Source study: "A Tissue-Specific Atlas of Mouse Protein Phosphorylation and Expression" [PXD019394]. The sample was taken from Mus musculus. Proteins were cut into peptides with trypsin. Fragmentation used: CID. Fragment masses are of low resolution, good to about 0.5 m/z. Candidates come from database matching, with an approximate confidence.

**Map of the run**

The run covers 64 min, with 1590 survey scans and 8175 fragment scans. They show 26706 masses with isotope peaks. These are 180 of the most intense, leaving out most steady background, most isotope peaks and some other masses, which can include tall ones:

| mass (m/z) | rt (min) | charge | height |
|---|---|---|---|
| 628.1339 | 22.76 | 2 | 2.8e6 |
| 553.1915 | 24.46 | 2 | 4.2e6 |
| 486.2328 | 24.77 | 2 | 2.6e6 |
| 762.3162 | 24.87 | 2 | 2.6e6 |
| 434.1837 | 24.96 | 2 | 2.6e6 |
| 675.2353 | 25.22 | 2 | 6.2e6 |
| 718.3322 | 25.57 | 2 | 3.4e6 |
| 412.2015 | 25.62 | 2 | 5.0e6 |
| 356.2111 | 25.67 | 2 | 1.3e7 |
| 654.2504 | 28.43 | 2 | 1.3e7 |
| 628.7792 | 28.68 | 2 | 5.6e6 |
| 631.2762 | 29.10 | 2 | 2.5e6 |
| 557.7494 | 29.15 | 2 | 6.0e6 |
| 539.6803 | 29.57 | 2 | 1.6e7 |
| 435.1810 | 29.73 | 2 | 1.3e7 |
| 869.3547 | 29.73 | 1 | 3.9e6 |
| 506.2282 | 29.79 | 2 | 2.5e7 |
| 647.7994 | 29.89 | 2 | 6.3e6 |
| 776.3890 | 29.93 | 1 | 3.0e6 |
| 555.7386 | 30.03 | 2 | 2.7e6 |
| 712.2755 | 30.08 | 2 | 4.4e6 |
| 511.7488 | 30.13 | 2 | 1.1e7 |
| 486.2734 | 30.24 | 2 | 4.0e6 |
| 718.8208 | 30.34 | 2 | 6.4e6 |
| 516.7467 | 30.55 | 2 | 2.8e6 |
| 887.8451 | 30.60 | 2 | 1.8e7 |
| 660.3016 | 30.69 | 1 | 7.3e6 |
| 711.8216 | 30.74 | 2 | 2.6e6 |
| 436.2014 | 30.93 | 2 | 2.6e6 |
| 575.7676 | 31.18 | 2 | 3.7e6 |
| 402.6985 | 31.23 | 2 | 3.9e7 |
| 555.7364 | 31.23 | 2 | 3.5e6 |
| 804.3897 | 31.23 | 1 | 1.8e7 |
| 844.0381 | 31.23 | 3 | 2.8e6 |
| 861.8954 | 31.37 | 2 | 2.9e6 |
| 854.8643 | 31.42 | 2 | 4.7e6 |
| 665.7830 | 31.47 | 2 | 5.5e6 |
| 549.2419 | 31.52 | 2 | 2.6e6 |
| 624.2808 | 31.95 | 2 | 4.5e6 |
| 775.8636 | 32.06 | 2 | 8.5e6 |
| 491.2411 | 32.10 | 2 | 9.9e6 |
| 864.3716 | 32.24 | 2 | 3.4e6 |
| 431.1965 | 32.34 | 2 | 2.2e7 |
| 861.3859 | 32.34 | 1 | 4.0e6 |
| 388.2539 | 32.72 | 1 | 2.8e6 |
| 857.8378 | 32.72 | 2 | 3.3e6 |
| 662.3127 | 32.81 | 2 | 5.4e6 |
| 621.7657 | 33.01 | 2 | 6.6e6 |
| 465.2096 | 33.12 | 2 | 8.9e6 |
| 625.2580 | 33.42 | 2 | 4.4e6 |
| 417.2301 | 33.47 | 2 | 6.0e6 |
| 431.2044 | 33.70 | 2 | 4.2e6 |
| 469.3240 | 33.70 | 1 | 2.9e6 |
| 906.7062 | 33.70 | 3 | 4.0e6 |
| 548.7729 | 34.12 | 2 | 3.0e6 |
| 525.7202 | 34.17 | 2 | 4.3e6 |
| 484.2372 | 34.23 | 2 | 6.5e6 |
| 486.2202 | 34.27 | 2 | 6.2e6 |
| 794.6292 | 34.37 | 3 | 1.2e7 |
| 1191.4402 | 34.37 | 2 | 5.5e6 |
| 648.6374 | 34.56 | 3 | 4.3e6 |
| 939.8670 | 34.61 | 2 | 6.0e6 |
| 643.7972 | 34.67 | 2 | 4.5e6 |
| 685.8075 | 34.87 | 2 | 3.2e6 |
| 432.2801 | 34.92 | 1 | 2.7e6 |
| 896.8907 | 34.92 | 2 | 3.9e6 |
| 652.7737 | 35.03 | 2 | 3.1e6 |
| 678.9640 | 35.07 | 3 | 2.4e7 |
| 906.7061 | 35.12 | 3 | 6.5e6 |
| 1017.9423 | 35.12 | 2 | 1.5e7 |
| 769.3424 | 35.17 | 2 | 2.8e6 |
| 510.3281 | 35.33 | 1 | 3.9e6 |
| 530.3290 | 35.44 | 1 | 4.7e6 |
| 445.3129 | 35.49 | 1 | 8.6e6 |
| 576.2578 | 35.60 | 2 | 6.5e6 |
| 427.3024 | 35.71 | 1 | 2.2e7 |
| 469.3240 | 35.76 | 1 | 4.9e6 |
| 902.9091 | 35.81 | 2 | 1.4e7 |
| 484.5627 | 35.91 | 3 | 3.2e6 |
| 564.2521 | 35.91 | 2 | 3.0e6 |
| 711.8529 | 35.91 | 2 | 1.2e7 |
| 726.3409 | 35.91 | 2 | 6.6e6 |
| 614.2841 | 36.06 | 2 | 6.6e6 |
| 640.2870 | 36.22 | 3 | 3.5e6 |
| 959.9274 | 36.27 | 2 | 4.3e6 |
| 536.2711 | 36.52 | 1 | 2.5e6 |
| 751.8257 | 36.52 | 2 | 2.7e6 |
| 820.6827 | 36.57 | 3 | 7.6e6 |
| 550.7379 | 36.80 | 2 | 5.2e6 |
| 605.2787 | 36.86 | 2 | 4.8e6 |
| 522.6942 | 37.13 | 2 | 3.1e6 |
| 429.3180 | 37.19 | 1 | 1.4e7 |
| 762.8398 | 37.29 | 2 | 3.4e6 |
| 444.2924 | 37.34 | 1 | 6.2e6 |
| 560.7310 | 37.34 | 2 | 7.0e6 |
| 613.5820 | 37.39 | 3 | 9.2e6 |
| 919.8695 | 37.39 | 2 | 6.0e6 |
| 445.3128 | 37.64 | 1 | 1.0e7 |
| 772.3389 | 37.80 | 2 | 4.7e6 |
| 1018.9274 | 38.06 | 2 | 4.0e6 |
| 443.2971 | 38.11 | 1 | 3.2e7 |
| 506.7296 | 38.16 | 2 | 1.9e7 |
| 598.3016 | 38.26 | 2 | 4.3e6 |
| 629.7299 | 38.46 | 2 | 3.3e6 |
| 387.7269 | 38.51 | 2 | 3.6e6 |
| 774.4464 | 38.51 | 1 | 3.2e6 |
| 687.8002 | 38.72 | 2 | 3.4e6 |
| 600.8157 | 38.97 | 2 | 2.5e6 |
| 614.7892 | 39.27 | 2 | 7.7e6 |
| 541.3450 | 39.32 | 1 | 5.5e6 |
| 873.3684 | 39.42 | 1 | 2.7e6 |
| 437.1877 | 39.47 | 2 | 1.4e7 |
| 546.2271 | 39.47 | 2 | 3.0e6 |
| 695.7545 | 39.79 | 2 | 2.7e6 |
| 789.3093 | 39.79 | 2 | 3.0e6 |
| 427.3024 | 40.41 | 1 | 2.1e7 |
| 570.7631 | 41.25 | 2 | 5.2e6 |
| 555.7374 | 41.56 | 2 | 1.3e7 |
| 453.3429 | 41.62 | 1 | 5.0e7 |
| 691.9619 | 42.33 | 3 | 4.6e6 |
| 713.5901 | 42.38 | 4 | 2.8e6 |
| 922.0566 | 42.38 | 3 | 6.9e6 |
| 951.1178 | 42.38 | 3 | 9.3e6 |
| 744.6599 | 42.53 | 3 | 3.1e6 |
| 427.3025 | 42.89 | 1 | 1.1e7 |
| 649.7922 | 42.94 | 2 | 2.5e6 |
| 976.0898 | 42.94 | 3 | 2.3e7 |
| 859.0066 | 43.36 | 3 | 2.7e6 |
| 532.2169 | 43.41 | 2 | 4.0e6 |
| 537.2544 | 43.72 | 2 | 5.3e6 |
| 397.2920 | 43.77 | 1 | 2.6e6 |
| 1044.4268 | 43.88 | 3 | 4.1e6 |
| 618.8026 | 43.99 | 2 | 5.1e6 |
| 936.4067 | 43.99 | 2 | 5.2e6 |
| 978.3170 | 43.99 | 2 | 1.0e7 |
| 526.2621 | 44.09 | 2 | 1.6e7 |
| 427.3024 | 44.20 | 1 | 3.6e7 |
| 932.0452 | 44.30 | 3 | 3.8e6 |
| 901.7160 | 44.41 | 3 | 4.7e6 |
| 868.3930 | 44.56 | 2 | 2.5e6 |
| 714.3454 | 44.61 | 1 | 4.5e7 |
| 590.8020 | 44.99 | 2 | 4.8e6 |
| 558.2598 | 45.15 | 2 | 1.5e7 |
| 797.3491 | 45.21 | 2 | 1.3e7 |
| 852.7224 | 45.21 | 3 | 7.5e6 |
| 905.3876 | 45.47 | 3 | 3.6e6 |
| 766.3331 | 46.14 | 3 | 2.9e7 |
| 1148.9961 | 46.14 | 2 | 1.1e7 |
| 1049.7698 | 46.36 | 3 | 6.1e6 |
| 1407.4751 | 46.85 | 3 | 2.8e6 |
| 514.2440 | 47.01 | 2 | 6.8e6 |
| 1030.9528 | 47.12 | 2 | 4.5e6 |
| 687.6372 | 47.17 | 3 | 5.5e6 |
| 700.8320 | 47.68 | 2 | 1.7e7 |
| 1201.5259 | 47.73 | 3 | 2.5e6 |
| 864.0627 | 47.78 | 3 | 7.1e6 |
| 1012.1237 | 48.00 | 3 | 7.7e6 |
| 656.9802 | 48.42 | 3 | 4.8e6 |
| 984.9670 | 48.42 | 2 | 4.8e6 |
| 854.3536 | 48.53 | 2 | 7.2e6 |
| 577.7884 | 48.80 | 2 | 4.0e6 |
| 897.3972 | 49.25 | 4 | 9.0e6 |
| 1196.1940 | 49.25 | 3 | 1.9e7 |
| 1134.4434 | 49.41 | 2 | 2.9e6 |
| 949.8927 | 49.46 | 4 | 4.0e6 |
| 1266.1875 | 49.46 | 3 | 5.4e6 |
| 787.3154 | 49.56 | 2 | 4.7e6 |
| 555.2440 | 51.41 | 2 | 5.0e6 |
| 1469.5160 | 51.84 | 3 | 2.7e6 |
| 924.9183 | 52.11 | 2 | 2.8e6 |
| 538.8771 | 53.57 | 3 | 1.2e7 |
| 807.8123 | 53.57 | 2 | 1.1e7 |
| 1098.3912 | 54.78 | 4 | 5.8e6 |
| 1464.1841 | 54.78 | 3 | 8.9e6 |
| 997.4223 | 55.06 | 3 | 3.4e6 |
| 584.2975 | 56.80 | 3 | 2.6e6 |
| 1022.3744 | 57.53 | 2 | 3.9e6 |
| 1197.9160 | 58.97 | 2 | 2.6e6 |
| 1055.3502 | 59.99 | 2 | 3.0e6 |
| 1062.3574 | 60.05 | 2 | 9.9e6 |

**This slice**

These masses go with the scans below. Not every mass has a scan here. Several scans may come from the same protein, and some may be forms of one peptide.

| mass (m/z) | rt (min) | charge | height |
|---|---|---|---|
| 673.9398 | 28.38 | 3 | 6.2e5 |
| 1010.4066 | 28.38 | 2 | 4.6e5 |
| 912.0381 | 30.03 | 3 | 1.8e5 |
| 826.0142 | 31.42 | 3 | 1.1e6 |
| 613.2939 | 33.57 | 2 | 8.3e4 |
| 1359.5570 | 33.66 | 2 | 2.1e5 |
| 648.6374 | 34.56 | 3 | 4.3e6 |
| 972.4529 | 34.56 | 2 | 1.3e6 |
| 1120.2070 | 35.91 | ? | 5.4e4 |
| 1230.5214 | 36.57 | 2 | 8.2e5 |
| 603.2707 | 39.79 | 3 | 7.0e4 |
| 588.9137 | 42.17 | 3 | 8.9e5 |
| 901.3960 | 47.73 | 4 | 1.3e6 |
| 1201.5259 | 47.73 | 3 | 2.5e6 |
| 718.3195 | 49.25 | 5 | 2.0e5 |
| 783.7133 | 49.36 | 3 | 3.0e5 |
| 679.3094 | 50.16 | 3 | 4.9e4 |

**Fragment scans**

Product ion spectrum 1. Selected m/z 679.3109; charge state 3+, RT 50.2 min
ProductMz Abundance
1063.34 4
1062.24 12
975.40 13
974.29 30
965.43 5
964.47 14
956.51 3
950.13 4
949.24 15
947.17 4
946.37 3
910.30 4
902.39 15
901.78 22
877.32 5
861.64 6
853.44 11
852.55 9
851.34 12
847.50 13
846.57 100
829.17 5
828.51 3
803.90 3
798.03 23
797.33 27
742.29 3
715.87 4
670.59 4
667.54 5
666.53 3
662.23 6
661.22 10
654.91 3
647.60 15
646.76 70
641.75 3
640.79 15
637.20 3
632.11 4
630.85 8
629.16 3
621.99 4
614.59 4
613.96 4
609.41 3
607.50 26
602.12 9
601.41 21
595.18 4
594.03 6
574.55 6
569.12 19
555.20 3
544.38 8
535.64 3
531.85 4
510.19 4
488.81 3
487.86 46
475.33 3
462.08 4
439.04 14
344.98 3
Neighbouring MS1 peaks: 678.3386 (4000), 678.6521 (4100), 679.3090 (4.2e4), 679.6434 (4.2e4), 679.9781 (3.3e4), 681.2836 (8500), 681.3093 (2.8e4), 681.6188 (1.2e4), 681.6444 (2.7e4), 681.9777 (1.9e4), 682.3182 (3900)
Ions assigned: 510.19 [y4], 877.32 [y7 +SLS(ph)], 974.29 [y8 +P], 487.86 [y8++], 544.38 [y9++ +L], 798.03 [y13++], 846.57 [y14++ +P], 910.30 [y15++ +Q], 607.50 [y15+++], 344.98 [b3 +SEQ], 555.20 [b5 +PL], 949.24 [b8 +S(ph)QV], 1062.24 [b9 +L], 797.33 [y14-H3PO4++], 851.34 [b8-H3PO4], 964.47 [b9-H3PO4], 646.76 [precursor-H3PO4+++], 950.13 [b8 M+1], 965.43 [b9-H3PO4 M+1], 975.40 [y8 M+1], 1063.34 [b9 M+1]
Assignment: SEQPLS(ph)QVLPSLS(ph)PEHK
Confidence in the match: 0.85
Competing matches: SEQPLS(ph)QVLPS(ph)LSPEHK, 0.10

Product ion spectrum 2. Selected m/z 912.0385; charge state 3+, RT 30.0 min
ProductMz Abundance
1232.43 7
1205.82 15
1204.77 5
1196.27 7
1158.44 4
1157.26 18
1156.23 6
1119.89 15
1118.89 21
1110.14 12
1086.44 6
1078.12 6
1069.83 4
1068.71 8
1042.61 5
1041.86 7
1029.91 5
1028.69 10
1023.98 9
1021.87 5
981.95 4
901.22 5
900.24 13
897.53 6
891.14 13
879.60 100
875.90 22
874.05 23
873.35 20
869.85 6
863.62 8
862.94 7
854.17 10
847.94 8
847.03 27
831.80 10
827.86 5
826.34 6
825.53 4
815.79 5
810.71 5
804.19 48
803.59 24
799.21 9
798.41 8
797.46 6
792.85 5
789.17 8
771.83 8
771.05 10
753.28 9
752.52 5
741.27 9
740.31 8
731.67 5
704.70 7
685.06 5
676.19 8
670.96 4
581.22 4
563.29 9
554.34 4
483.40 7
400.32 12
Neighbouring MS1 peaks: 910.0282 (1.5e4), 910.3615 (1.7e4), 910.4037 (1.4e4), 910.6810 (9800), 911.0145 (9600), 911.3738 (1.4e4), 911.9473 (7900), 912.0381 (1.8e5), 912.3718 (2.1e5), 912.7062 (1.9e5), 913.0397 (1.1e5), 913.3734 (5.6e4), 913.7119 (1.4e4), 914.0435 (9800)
Ions assigned: 400.32 [y3 +PQR], 581.22 [y4 +T(ph)], 753.28 [y6 +TA], 1157.26 [y9 +DEC(cam)], 752.52 [y12++ +M(ox)QA], 676.19 [b6], 847.03 [b16++], 1041.86 [b19++ +EC(cam)T], 483.40 [y4-H3PO4], 563.29 [y4-H2O], 554.34 [y5-H3PO4], 810.71 [y14-H3PO4++], 704.70 [b14-H3PO4++], 740.31 [b15-H3PO4++], 1028.69 [b20-H3PO4++], 1118.89 [b21-H3PO4++], 900.24 [b9-NH3 or y15-H2O++], 879.60 [precursor-H3PO4+++], 1158.44 [y9 M+1]
Assignment: SGT(ph)PPRPGSVTNM(ox)QADEC(cam)TAT(ph)PQR
Confidence in the match: 0.60
Competing matches: S(ph)GTPPRPGSVTNM(ox)QADEC(cam)TAT(ph)PQR, 0.30

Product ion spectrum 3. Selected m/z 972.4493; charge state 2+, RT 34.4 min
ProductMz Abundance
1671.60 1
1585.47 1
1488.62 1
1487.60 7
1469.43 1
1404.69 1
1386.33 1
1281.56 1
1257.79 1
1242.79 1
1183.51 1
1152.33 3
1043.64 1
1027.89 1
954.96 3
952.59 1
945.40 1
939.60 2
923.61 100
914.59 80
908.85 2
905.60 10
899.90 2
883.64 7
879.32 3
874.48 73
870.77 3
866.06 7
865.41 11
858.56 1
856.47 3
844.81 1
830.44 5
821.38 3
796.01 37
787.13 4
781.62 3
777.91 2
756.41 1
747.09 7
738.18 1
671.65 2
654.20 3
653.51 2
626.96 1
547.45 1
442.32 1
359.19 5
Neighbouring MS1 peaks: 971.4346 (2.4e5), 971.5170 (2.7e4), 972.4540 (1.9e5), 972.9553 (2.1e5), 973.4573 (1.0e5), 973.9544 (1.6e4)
Ions assigned: 359.19 [y3 +PSR], 1152.33 [y9], 796.01 [y13++], 879.32 [y14++ +S(ph)], 1404.69 [b12], 442.32 [y4-H3PO4], 747.09 [y13-H3PO4++], 787.13 [y13-H2O++], 830.44 [y14-H3PO4++], 654.20 [b12-H3PO4++], 1487.60 [b13-H3PO4], 865.41 [a8], 923.61 [precursor-H3PO4++], 1488.62 [b13-H3PO4 M+1]
Assignment: VSS(ph)PVLETVQQRT(ph)PSR
Confidence in the match: 0.95

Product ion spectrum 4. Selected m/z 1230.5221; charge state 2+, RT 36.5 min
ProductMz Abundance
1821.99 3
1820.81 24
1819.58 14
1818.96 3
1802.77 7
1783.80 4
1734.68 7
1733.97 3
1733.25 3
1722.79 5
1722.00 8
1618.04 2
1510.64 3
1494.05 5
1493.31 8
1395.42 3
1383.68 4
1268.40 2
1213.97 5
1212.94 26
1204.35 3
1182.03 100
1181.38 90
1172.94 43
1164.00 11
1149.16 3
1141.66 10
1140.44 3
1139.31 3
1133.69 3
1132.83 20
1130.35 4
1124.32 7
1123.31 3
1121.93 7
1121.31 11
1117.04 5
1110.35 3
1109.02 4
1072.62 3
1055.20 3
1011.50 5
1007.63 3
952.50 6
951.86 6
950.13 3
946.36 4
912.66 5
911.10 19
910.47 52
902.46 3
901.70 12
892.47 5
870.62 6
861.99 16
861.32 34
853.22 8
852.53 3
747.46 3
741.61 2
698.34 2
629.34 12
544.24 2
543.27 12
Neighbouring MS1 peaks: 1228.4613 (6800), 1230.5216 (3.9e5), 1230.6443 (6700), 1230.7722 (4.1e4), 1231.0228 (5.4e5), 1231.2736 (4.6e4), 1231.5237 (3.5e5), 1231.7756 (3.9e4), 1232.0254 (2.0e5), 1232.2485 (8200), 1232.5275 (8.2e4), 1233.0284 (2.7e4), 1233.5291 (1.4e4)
Ions assigned: 629.34 [y5], 1011.50 [y8 +SKS(ph)], 1510.64 [y13], 861.99 [y15++ +PD], 1819.58 [y16 +P], 910.47 [y16++], 1121.31 [y19++ +LQT(ph)], 698.34 [y6-H3PO4], 1722.00 [y16-H3PO4], 1802.77 [y16-NH3], 861.32 [y16-H3PO4++], 901.70 [y16-H2O++], 1072.62 [y19-H3PO4++], 543.27 [b5-H3PO4], 852.53 [b8-H3PO4], 1181.38 [precursor-H3PO4++], 544.24 [b5-H3PO4 M+1]
Assignment: SMLQT(ph)PPDQNLSGSKS(ph)PC(cam)PQK
Confidence in the match: 0.70
Competing matches: SMLQT(ph)PPDQNLSGS(ph)KSPC(cam)PQK, 0.05; S(ph)MLQTPPDQNLSGSKS(ph)PC(cam)PQK, 0.05

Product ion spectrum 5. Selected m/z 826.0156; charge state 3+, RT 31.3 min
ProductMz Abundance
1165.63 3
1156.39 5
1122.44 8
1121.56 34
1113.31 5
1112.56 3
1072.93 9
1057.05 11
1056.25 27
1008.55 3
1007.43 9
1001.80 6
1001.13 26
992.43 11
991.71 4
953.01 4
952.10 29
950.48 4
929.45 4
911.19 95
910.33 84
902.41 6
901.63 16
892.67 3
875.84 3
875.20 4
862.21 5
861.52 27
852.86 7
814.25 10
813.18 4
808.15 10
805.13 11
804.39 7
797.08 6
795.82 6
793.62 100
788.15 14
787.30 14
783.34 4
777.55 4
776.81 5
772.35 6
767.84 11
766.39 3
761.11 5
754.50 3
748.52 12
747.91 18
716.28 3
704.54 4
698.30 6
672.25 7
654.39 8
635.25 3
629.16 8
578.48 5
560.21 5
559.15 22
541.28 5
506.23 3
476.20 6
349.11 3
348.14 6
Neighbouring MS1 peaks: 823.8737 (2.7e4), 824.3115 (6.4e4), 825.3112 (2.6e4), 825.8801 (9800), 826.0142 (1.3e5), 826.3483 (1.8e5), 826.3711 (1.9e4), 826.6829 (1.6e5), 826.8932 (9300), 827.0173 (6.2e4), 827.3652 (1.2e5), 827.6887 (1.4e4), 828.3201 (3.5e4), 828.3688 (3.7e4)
Ions assigned: 578.48 [y10++], 910.33 [y16++], 1001.13 [y17++ +T(ph)], 1121.56 [y19++ +LQ], 348.14 [b3 +SM(ox)L], 476.20 [b4 +Q], 776.81 [b14++], 1165.63 [b20++], 698.30 [y6-H3PO4], 861.52 [y16-H3PO4++], 901.63 [y16-H2O++], 952.10 [y17-H3PO4++], 559.15 [b5-H3PO4], 767.84 [b14-H2O++], 793.62 [precursor-H3PO4+++], 560.21 [b5-H3PO4 M+1]
Assignment: SM(ox)LQT(ph)PPDQNLSGSKS(ph)PC(cam)PQK
Confidence in the match: 0.45
Competing matches: SM(ox)LQT(ph)PPDQNLSGS(ph)KSPC(cam)PQK, 0.30; SM(ox)LQT(ph)PPDQNLS(ph)GSKSPC(cam)PQK, 0.15; SM(ox)LQTPPDQNLS(ph)GS(ph)KSPC(cam)PQK, 0.05

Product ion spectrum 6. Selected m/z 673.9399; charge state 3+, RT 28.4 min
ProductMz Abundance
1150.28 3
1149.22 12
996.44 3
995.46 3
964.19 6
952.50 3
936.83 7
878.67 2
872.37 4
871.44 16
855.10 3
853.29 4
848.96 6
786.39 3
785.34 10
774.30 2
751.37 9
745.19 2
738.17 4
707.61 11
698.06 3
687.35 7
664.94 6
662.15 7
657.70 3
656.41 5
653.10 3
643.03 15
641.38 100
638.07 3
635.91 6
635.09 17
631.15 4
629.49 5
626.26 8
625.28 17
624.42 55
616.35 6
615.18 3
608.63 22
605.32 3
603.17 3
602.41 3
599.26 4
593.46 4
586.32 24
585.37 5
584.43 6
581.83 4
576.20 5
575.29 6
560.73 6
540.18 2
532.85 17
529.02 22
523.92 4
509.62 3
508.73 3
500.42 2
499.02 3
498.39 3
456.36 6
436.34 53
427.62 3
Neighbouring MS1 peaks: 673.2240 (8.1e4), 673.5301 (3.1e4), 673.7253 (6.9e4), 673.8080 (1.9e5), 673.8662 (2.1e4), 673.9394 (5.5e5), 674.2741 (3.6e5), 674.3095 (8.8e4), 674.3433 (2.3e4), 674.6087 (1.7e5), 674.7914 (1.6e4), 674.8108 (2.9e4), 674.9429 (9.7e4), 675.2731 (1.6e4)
Ions assigned: 616.35 [y5], 687.35 [y6 +A], 774.30 [y7 +S], 871.44 [y8 +P], 436.34 [y8++], 500.42 [y9++ +K], 586.32 [y11++ +DG], 643.03 [y12++ +L], 707.61 [y13++ +E], 964.19 [b8], 1149.22 [b10 +GK], 638.07 [b6-H3PO4], 751.37 [b7-H3PO4], 529.02 [y10++ or y4], 641.38 [precursor-H3PO4+++], 872.37 [y8 M+1], 1150.28 [b10 M+1]
Assignment: S(ph)GSS(ph)QELDGKPSASPQER
Confidence in the match: 0.40
Competing matches: SGS(ph)S(ph)QELDGKPSASPQER, 0.30; S(ph)GS(ph)SQELDGKPSASPQER, 0.25

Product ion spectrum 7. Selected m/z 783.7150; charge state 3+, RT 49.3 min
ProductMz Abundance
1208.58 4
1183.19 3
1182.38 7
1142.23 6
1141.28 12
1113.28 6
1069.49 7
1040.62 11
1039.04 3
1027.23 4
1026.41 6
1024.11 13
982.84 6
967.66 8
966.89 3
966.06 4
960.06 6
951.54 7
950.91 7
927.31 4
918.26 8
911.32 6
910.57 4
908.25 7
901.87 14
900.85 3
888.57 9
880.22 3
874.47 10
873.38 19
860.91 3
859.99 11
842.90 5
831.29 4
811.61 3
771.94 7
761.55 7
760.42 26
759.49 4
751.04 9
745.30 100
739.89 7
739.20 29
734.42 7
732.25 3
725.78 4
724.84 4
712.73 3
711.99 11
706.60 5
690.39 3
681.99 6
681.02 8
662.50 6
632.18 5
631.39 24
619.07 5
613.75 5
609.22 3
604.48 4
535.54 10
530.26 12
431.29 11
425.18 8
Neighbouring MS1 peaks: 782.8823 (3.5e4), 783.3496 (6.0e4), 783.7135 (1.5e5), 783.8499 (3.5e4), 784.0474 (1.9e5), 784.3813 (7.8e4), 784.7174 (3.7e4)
Ions assigned: 431.29 [y3 +QQR], 530.26 [y4 +V], 631.39 [y5 +T], 760.42 [y6 +E], 873.38 [y7 +L], 535.54 [y9++ +PV], 662.50 [y11++ +SS(ph)], 711.99 [y12++ +V], 1040.62 [y17++], 739.20 [b13++], 859.99 [b15++ +LE], 960.06 [b17++ +TV], 1024.11 [b18++ +Q], 1039.04 [b19-H3PO4++], 901.87 [b16-H2O++ or b16-NH3++], 761.55 [y6 M+1], 874.47 [y7 M+1]
Assignment: VGLFSS(ph)QKVSS(ph)PVLETVQQR
Confidence in the match: 0.65
Competing matches: VGLFS(ph)SQKVSS(ph)PVLETVQQR, 0.20; VGLFSS(ph)QKVS(ph)SPVLETVQQR, 0.05; VGLFSSQKVS(ph)S(ph)PVLETVQQR, 0.05

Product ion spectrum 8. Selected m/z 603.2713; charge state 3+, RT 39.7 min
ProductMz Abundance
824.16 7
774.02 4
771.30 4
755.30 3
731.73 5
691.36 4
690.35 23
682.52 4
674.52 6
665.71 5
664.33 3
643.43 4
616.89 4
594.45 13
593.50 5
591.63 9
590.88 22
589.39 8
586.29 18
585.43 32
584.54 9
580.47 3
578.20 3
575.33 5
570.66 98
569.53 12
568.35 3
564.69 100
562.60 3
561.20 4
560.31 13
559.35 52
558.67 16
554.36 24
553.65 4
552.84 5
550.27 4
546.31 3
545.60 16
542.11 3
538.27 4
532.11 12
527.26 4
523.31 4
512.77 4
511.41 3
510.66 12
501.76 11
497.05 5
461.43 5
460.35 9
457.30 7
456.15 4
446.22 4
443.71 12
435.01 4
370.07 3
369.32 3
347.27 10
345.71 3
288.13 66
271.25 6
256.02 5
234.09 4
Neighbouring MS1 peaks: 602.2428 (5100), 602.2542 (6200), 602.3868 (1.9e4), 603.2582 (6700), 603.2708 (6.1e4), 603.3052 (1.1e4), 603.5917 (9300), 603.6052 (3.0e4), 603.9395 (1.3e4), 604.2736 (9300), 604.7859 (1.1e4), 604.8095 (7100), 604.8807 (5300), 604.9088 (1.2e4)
Ions assigned: 347.27 [y3 +TAR], 460.35 [y4 +L], 589.39 [y5 +E], 690.35 [y6 +T], 443.71 [y8++ +PV], 584.54 [y15+++], 755.30 [b7], 682.52 [b13-H3PO4++], 510.66 [b9++ or b10-H3PO4++], 570.66 [precursor-H3PO4+++], 691.36 [y6 M+1]
Assignment: GS(ph)LSRSSS(ph)PVTELTAR
Confidence in the match: 0.65
Competing matches: GSLS(ph)RSSS(ph)PVTELTAR, 0.20

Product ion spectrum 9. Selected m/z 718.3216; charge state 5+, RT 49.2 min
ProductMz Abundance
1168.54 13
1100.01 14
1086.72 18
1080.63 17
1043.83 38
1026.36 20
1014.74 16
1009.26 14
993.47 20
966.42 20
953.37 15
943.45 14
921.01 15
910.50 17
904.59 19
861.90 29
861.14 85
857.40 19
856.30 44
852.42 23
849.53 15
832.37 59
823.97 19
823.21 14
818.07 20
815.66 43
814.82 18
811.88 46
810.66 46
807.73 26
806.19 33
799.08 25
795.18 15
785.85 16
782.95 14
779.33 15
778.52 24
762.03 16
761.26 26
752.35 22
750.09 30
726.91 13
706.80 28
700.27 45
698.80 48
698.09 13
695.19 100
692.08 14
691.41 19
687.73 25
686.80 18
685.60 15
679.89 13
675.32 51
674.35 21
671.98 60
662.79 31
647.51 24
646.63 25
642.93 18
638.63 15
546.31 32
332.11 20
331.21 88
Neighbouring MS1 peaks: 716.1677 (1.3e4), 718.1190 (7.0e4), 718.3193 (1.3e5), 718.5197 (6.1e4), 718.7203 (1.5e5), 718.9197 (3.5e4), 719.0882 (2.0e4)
Ions assigned: 331.21 [y3 +PSK], 546.31 [y5 +SQ], 674.35 [y6 +Q], 761.26 [y7 +S], 695.19 [y13++], 1100.01 [b19++], 698.80 [precursor-H3PO4^5]
Assignment: EMPGS(ph)NIESS(ph)PEVEERPAVLSALDQSQSQPSK picked at isotope +1
Confidence in the match: 0.25
Competing matches: EMPGSNIES(ph)S(ph)PEVEERPAVLSALDQSQSQPSK picked at isotope +1, 0.10; EMPGS(ph)NIES(ph)SPEVEERPAVLSALDQSQSQPSK picked at isotope +1, 0.10

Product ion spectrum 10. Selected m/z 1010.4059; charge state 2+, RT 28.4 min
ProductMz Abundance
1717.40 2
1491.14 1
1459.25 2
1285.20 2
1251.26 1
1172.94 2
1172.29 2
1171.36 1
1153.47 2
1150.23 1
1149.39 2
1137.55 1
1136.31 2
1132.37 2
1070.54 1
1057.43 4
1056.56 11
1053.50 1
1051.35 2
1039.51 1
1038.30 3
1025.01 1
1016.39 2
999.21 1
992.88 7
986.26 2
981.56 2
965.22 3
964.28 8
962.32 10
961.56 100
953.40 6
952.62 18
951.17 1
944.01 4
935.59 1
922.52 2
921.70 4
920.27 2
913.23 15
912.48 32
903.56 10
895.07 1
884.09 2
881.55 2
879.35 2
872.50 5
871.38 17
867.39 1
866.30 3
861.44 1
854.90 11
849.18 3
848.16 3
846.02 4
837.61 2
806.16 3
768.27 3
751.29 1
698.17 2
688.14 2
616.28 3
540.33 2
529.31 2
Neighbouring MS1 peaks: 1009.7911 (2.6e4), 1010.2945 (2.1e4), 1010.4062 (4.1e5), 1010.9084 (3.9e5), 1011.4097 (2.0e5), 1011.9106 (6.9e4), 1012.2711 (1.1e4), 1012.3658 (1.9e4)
Ions assigned: 529.31 [y4], 616.28 [y5 +S], 871.38 [y8 +PSA], 1056.56 [y10 +GK], 854.90 [y15++], 849.18 [b7], 964.28 [b8 +D], 1149.39 [b10 +GK], 981.56 [y9-H2O], 806.16 [y15-H3PO4++], 846.02 [y15-H2O++], 751.29 [b7-H3PO4], 866.30 [b8-H3PO4], 1051.35 [b10-H3PO4], 961.56 [precursor-H3PO4++], 867.39 [b8-H3PO4 M+1], 872.50 [y8 M+1], 965.22 [b8 M+1], 1057.43 [y10 M+1], 1150.23 [b10 M+1]
Assignment: S(ph)GSS(ph)QELDGKPSASPQER
Confidence in the match: 0.45
Competing matches: SGS(ph)S(ph)QELDGKPSASPQER, 0.40; S(ph)GS(ph)SQELDGKPSASPQER, 0.05

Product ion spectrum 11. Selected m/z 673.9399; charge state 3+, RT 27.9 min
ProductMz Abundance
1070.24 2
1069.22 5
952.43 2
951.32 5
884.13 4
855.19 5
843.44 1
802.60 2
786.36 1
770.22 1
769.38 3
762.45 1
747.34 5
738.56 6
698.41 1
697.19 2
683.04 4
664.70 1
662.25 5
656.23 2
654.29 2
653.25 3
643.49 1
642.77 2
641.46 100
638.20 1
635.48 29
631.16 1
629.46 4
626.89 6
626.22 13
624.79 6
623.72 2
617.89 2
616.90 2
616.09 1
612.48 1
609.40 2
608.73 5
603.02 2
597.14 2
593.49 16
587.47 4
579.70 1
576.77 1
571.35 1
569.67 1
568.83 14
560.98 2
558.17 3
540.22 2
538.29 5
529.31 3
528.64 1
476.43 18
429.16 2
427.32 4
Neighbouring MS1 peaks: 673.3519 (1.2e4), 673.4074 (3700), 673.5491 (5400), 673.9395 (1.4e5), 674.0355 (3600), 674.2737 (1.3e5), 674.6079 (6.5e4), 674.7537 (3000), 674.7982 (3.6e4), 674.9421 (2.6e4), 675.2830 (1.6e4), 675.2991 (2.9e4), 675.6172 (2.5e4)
Ions assigned: 529.31 [y4], 951.32 [y8], 476.43 [y8++], 540.22 [y9++ +K], 568.83 [y10++ +G], 683.04 [y12++ +LD], 747.34 [y13++ +E], 769.38 [b7], 884.13 [b8 +D], 1069.22 [b10 +GK], 427.32 [y8-H3PO4++], 593.49 [y16-H3PO4+++], 429.16 [b5-H3PO4], 558.17 [b6-H3PO4], 697.19 [b14-H3PO4++], 626.22 [y11++ or y16+++], 641.46 [precursor-H3PO4+++], 770.22 [b7 M+1], 952.43 [y8 M+1], 1070.24 [b10 M+1]
Assignment: SGS(ph)SQELDGKPSAS(ph)PQER
Confidence in the match: 0.35
Competing matches: S(ph)GSSQELDGKPSAS(ph)PQER, 0.25; SGSS(ph)QELDGKPSAS(ph)PQER, 0.10; SGS(ph)SQELDGKPS(ph)ASPQER, 0.10

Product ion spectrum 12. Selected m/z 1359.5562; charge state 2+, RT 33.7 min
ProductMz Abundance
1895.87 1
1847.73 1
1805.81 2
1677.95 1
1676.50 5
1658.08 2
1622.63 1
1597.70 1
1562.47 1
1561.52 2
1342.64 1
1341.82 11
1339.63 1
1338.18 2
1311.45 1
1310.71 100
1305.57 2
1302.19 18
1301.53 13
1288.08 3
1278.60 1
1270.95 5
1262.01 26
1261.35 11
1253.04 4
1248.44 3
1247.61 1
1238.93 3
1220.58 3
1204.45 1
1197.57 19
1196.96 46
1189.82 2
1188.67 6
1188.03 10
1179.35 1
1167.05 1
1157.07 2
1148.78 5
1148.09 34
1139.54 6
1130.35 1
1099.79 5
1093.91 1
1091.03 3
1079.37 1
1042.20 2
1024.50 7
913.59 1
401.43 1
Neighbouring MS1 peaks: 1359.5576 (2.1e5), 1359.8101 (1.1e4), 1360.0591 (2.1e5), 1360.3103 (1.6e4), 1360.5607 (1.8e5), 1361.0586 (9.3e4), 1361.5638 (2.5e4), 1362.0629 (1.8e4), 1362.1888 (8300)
Ions assigned: 1042.20 [y8], 1157.07 [y9 +D], 1148.78 [y20++], 1196.96 [y21++ +P], 1561.52 [b15], 1676.50 [b16 +D], 1805.81 [b17 +E], 1130.35 [y10-H3PO4], 1847.73 [y17-H3PO4], 1091.03 [y19-H2O++], 1188.03 [y21-H2O++], 1238.93 [y22-H3PO4++], 1310.71 [precursor-H3PO4++], 1562.47 [b15 M+1]
Assignment: SGT(ph)PPRPGSVTNMQADEC(cam)TAT(ph)PQR
Confidence in the match: 0.55
Competing matches: S(ph)GTPPRPGSVTNMQADEC(cam)TAT(ph)PQR, 0.15; SGT(ph)PPRPGSVTNMQADEC(cam)T(ph)ATPQR, 0.05

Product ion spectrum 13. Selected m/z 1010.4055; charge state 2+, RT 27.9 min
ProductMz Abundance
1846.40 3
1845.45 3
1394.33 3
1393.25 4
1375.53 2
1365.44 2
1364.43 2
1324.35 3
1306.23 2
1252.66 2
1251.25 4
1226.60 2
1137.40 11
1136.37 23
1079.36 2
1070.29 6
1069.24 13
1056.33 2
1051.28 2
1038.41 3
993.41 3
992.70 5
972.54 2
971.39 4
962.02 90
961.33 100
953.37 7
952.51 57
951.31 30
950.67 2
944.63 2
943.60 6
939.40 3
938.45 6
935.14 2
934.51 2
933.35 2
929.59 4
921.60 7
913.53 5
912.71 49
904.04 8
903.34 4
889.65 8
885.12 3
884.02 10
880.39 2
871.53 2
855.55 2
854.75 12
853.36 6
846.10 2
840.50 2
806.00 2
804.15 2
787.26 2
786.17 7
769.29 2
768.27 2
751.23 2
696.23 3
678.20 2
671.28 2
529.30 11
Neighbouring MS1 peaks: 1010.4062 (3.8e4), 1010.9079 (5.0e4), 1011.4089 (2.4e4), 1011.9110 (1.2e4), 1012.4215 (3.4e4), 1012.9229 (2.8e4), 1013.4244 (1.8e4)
Ions assigned: 529.30 [y4], 696.23 [y5 +S(ph)], 951.31 [y8 +PSA], 1136.37 [y10 +GK], 1251.25 [y11 +D], 854.75 [y15++], 938.45 [y16++ +S(ph)], 884.02 [b8], 1069.24 [b10 +GK], 1324.35 [b13 +PSA], 1845.45 [b17], 853.36 [y8-H3PO4], 933.35 [y8-H2O], 1038.41 [y10-H3PO4], 806.00 [y15-H3PO4++], 671.28 [b7-H3PO4], 786.17 [b8-H3PO4], 971.39 [b10-H3PO4], 1051.28 [b10-H2O], 1226.60 [b13-H3PO4], 961.33 [precursor-H3PO4++], 787.26 [b8-H3PO4 M+1], 885.12 [b8 M+1], 934.51 [y8-H2O M+1], 972.54 [b10-H3PO4 M+1], 1070.29 [b10 M+1], 1137.40 [y10 M+1], 1846.40 [b17 M+1]
Assignment: SGS(ph)SQELDGKPSAS(ph)PQER
Confidence in the match: 0.50
Competing matches: SGSS(ph)QELDGKPSAS(ph)PQER, 0.45

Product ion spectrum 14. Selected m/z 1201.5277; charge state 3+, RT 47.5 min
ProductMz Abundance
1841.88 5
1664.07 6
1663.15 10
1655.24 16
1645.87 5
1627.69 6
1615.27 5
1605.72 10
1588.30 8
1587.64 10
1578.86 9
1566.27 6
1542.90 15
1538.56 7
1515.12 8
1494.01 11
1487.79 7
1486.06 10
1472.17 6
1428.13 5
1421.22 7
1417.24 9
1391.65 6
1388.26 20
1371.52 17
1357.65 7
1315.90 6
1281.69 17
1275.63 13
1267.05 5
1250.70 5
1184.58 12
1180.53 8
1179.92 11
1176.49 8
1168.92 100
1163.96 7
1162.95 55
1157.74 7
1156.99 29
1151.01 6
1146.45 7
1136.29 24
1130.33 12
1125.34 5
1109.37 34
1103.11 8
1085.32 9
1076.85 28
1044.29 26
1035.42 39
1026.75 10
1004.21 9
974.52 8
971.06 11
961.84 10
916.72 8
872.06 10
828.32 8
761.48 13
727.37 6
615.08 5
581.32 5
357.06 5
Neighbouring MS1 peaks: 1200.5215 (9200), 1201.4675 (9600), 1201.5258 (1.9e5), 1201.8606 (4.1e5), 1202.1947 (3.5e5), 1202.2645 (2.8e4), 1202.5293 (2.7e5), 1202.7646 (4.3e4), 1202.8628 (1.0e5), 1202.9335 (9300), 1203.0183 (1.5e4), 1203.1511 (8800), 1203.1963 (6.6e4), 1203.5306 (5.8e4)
Ions assigned: 761.48 [y7], 1275.63 [y12], 1487.79 [y14 +VL], 828.32 [y16++ +PA], 971.06 [y18++ +ER], 1035.42 [y19++ +E], 1085.32 [y20++ +V], 1281.69 [y23++ +S(ph)PE], 1486.06 [y26++ +IES(ph)], 1109.37 [y30+++], 974.52 [b16++], 1357.65 [b24++], 1026.75 [y19-H2O++], 1566.27 [y29-H3PO4++], 615.08 [b6-NH3], 727.37 [b7-H2O], 1587.64 [b29-H3PO4++], 1627.69 [b29-H2O++], 1655.24 [y30-NH3++ or y30-H2O++], 1168.92 [precursor-H3PO4+++]
Assignment: EM(ox)PGSNIES(ph)S(ph)PEVEERPAVLSALDQSQSQPSK
Confidence in the match: 0.95

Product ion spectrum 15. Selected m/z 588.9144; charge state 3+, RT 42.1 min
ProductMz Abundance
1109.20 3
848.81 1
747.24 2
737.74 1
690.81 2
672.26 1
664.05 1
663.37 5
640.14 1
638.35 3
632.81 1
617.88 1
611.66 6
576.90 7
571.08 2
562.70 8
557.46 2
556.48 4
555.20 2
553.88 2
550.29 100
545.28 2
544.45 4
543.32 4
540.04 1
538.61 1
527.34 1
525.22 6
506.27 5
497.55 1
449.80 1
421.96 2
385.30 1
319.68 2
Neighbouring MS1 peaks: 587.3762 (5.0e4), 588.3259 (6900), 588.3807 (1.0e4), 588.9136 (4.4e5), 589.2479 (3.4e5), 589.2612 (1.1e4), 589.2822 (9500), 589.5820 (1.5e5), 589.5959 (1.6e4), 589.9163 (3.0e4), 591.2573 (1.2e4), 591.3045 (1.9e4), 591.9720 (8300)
Ions assigned: 543.32 [y5], 1109.20 [b9], 555.20 [b9++], 611.66 [b10++ +L], 638.35 [y6-H2O], 663.37 [y12-H3PO4++], 506.27 [b9-H3PO4++], 562.70 [b10-H3PO4++]
Assignment: SSS(ph)PDS(ph)KMELGTPLR
Confidence in the match: 0.50
Competing matches: S(ph)SSPDS(ph)KMELGTPLR, 0.15; SS(ph)SPDS(ph)KMELGTPLR, 0.10; S(ph)SS(ph)PDSKMELGTPLR, 0.10

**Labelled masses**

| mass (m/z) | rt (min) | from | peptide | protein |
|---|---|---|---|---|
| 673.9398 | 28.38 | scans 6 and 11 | S(ph)GSS(ph)QELDGKPSASPQER (site uncertain) | Srrm2 |
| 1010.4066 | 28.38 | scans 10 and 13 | SGS(ph)SQELDGKPSAS(ph)PQER (site uncertain) | Srrm2 |
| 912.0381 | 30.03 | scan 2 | SGT(ph)PPRPGSVTNM(ox)QADEC(cam)TAT(ph)PQR (site uncertain) | Srrm2 |
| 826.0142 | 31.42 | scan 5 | SM(ox)LQT(ph)PPDQNLSGSKS(ph)PC(cam)PQK (site uncertain) | Srrm2 |
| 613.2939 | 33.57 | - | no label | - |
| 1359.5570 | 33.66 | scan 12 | SGT(ph)PPRPGSVTNMQADEC(cam)TAT(ph)PQR (uncertain) | Srrm2, if the peptide is right |
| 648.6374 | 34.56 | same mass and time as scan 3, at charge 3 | VSS(ph)PVLETVQQRT(ph)PSR | Srrm2 |
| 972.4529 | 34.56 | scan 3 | VSS(ph)PVLETVQQRT(ph)PSR | Srrm2 |
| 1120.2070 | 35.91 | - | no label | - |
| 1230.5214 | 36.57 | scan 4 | SMLQT(ph)PPDQNLSGSKS(ph)PC(cam)PQK (site uncertain) | Srrm2 |
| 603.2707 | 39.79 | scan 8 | GS(ph)LSRSSS(ph)PVTELTAR (site uncertain) | Srrm2 |
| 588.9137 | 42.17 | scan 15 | SSS(ph)PDS(ph)KMELGTPLR (site uncertain) | Srrm2 |
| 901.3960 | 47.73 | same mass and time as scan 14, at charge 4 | EM(ox)PGSNIES(ph)S(ph)PEVEERPAVLSALDQSQSQPSK | Srrm2 |
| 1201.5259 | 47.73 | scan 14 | EM(ox)PGSNIES(ph)S(ph)PEVEERPAVLSALDQSQSQPSK | Srrm2 |
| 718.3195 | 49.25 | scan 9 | EMPGS(ph)NIESS(ph)PEVEERPAVLSALDQSQSQPSK picked at isotope +1 (only a guess) | Srrm2, if the peptide is right |
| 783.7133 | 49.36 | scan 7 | VGLFSS(ph)QKVSS(ph)PVLETVQQR (site uncertain) | Srrm2 |
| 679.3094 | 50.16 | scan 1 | SEQPLS(ph)QVLPSLS(ph)PEHK (site uncertain) | Srrm2 |

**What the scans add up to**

- Scans 1, 2, 3, 4, 5, 6, 7, 8, 10, 11, 13, 14 and 15: 9 peptides of Serine/arginine repetitive matrix protein 2 (Srrm2, Q8BTI8). These scans cover residues 821-844, 944-958, 969-989, 1061-1076, 1204-1252, 1350-1373 and 1495-1512 of its 2703 residues. Scans 9 and 12 may belong here too.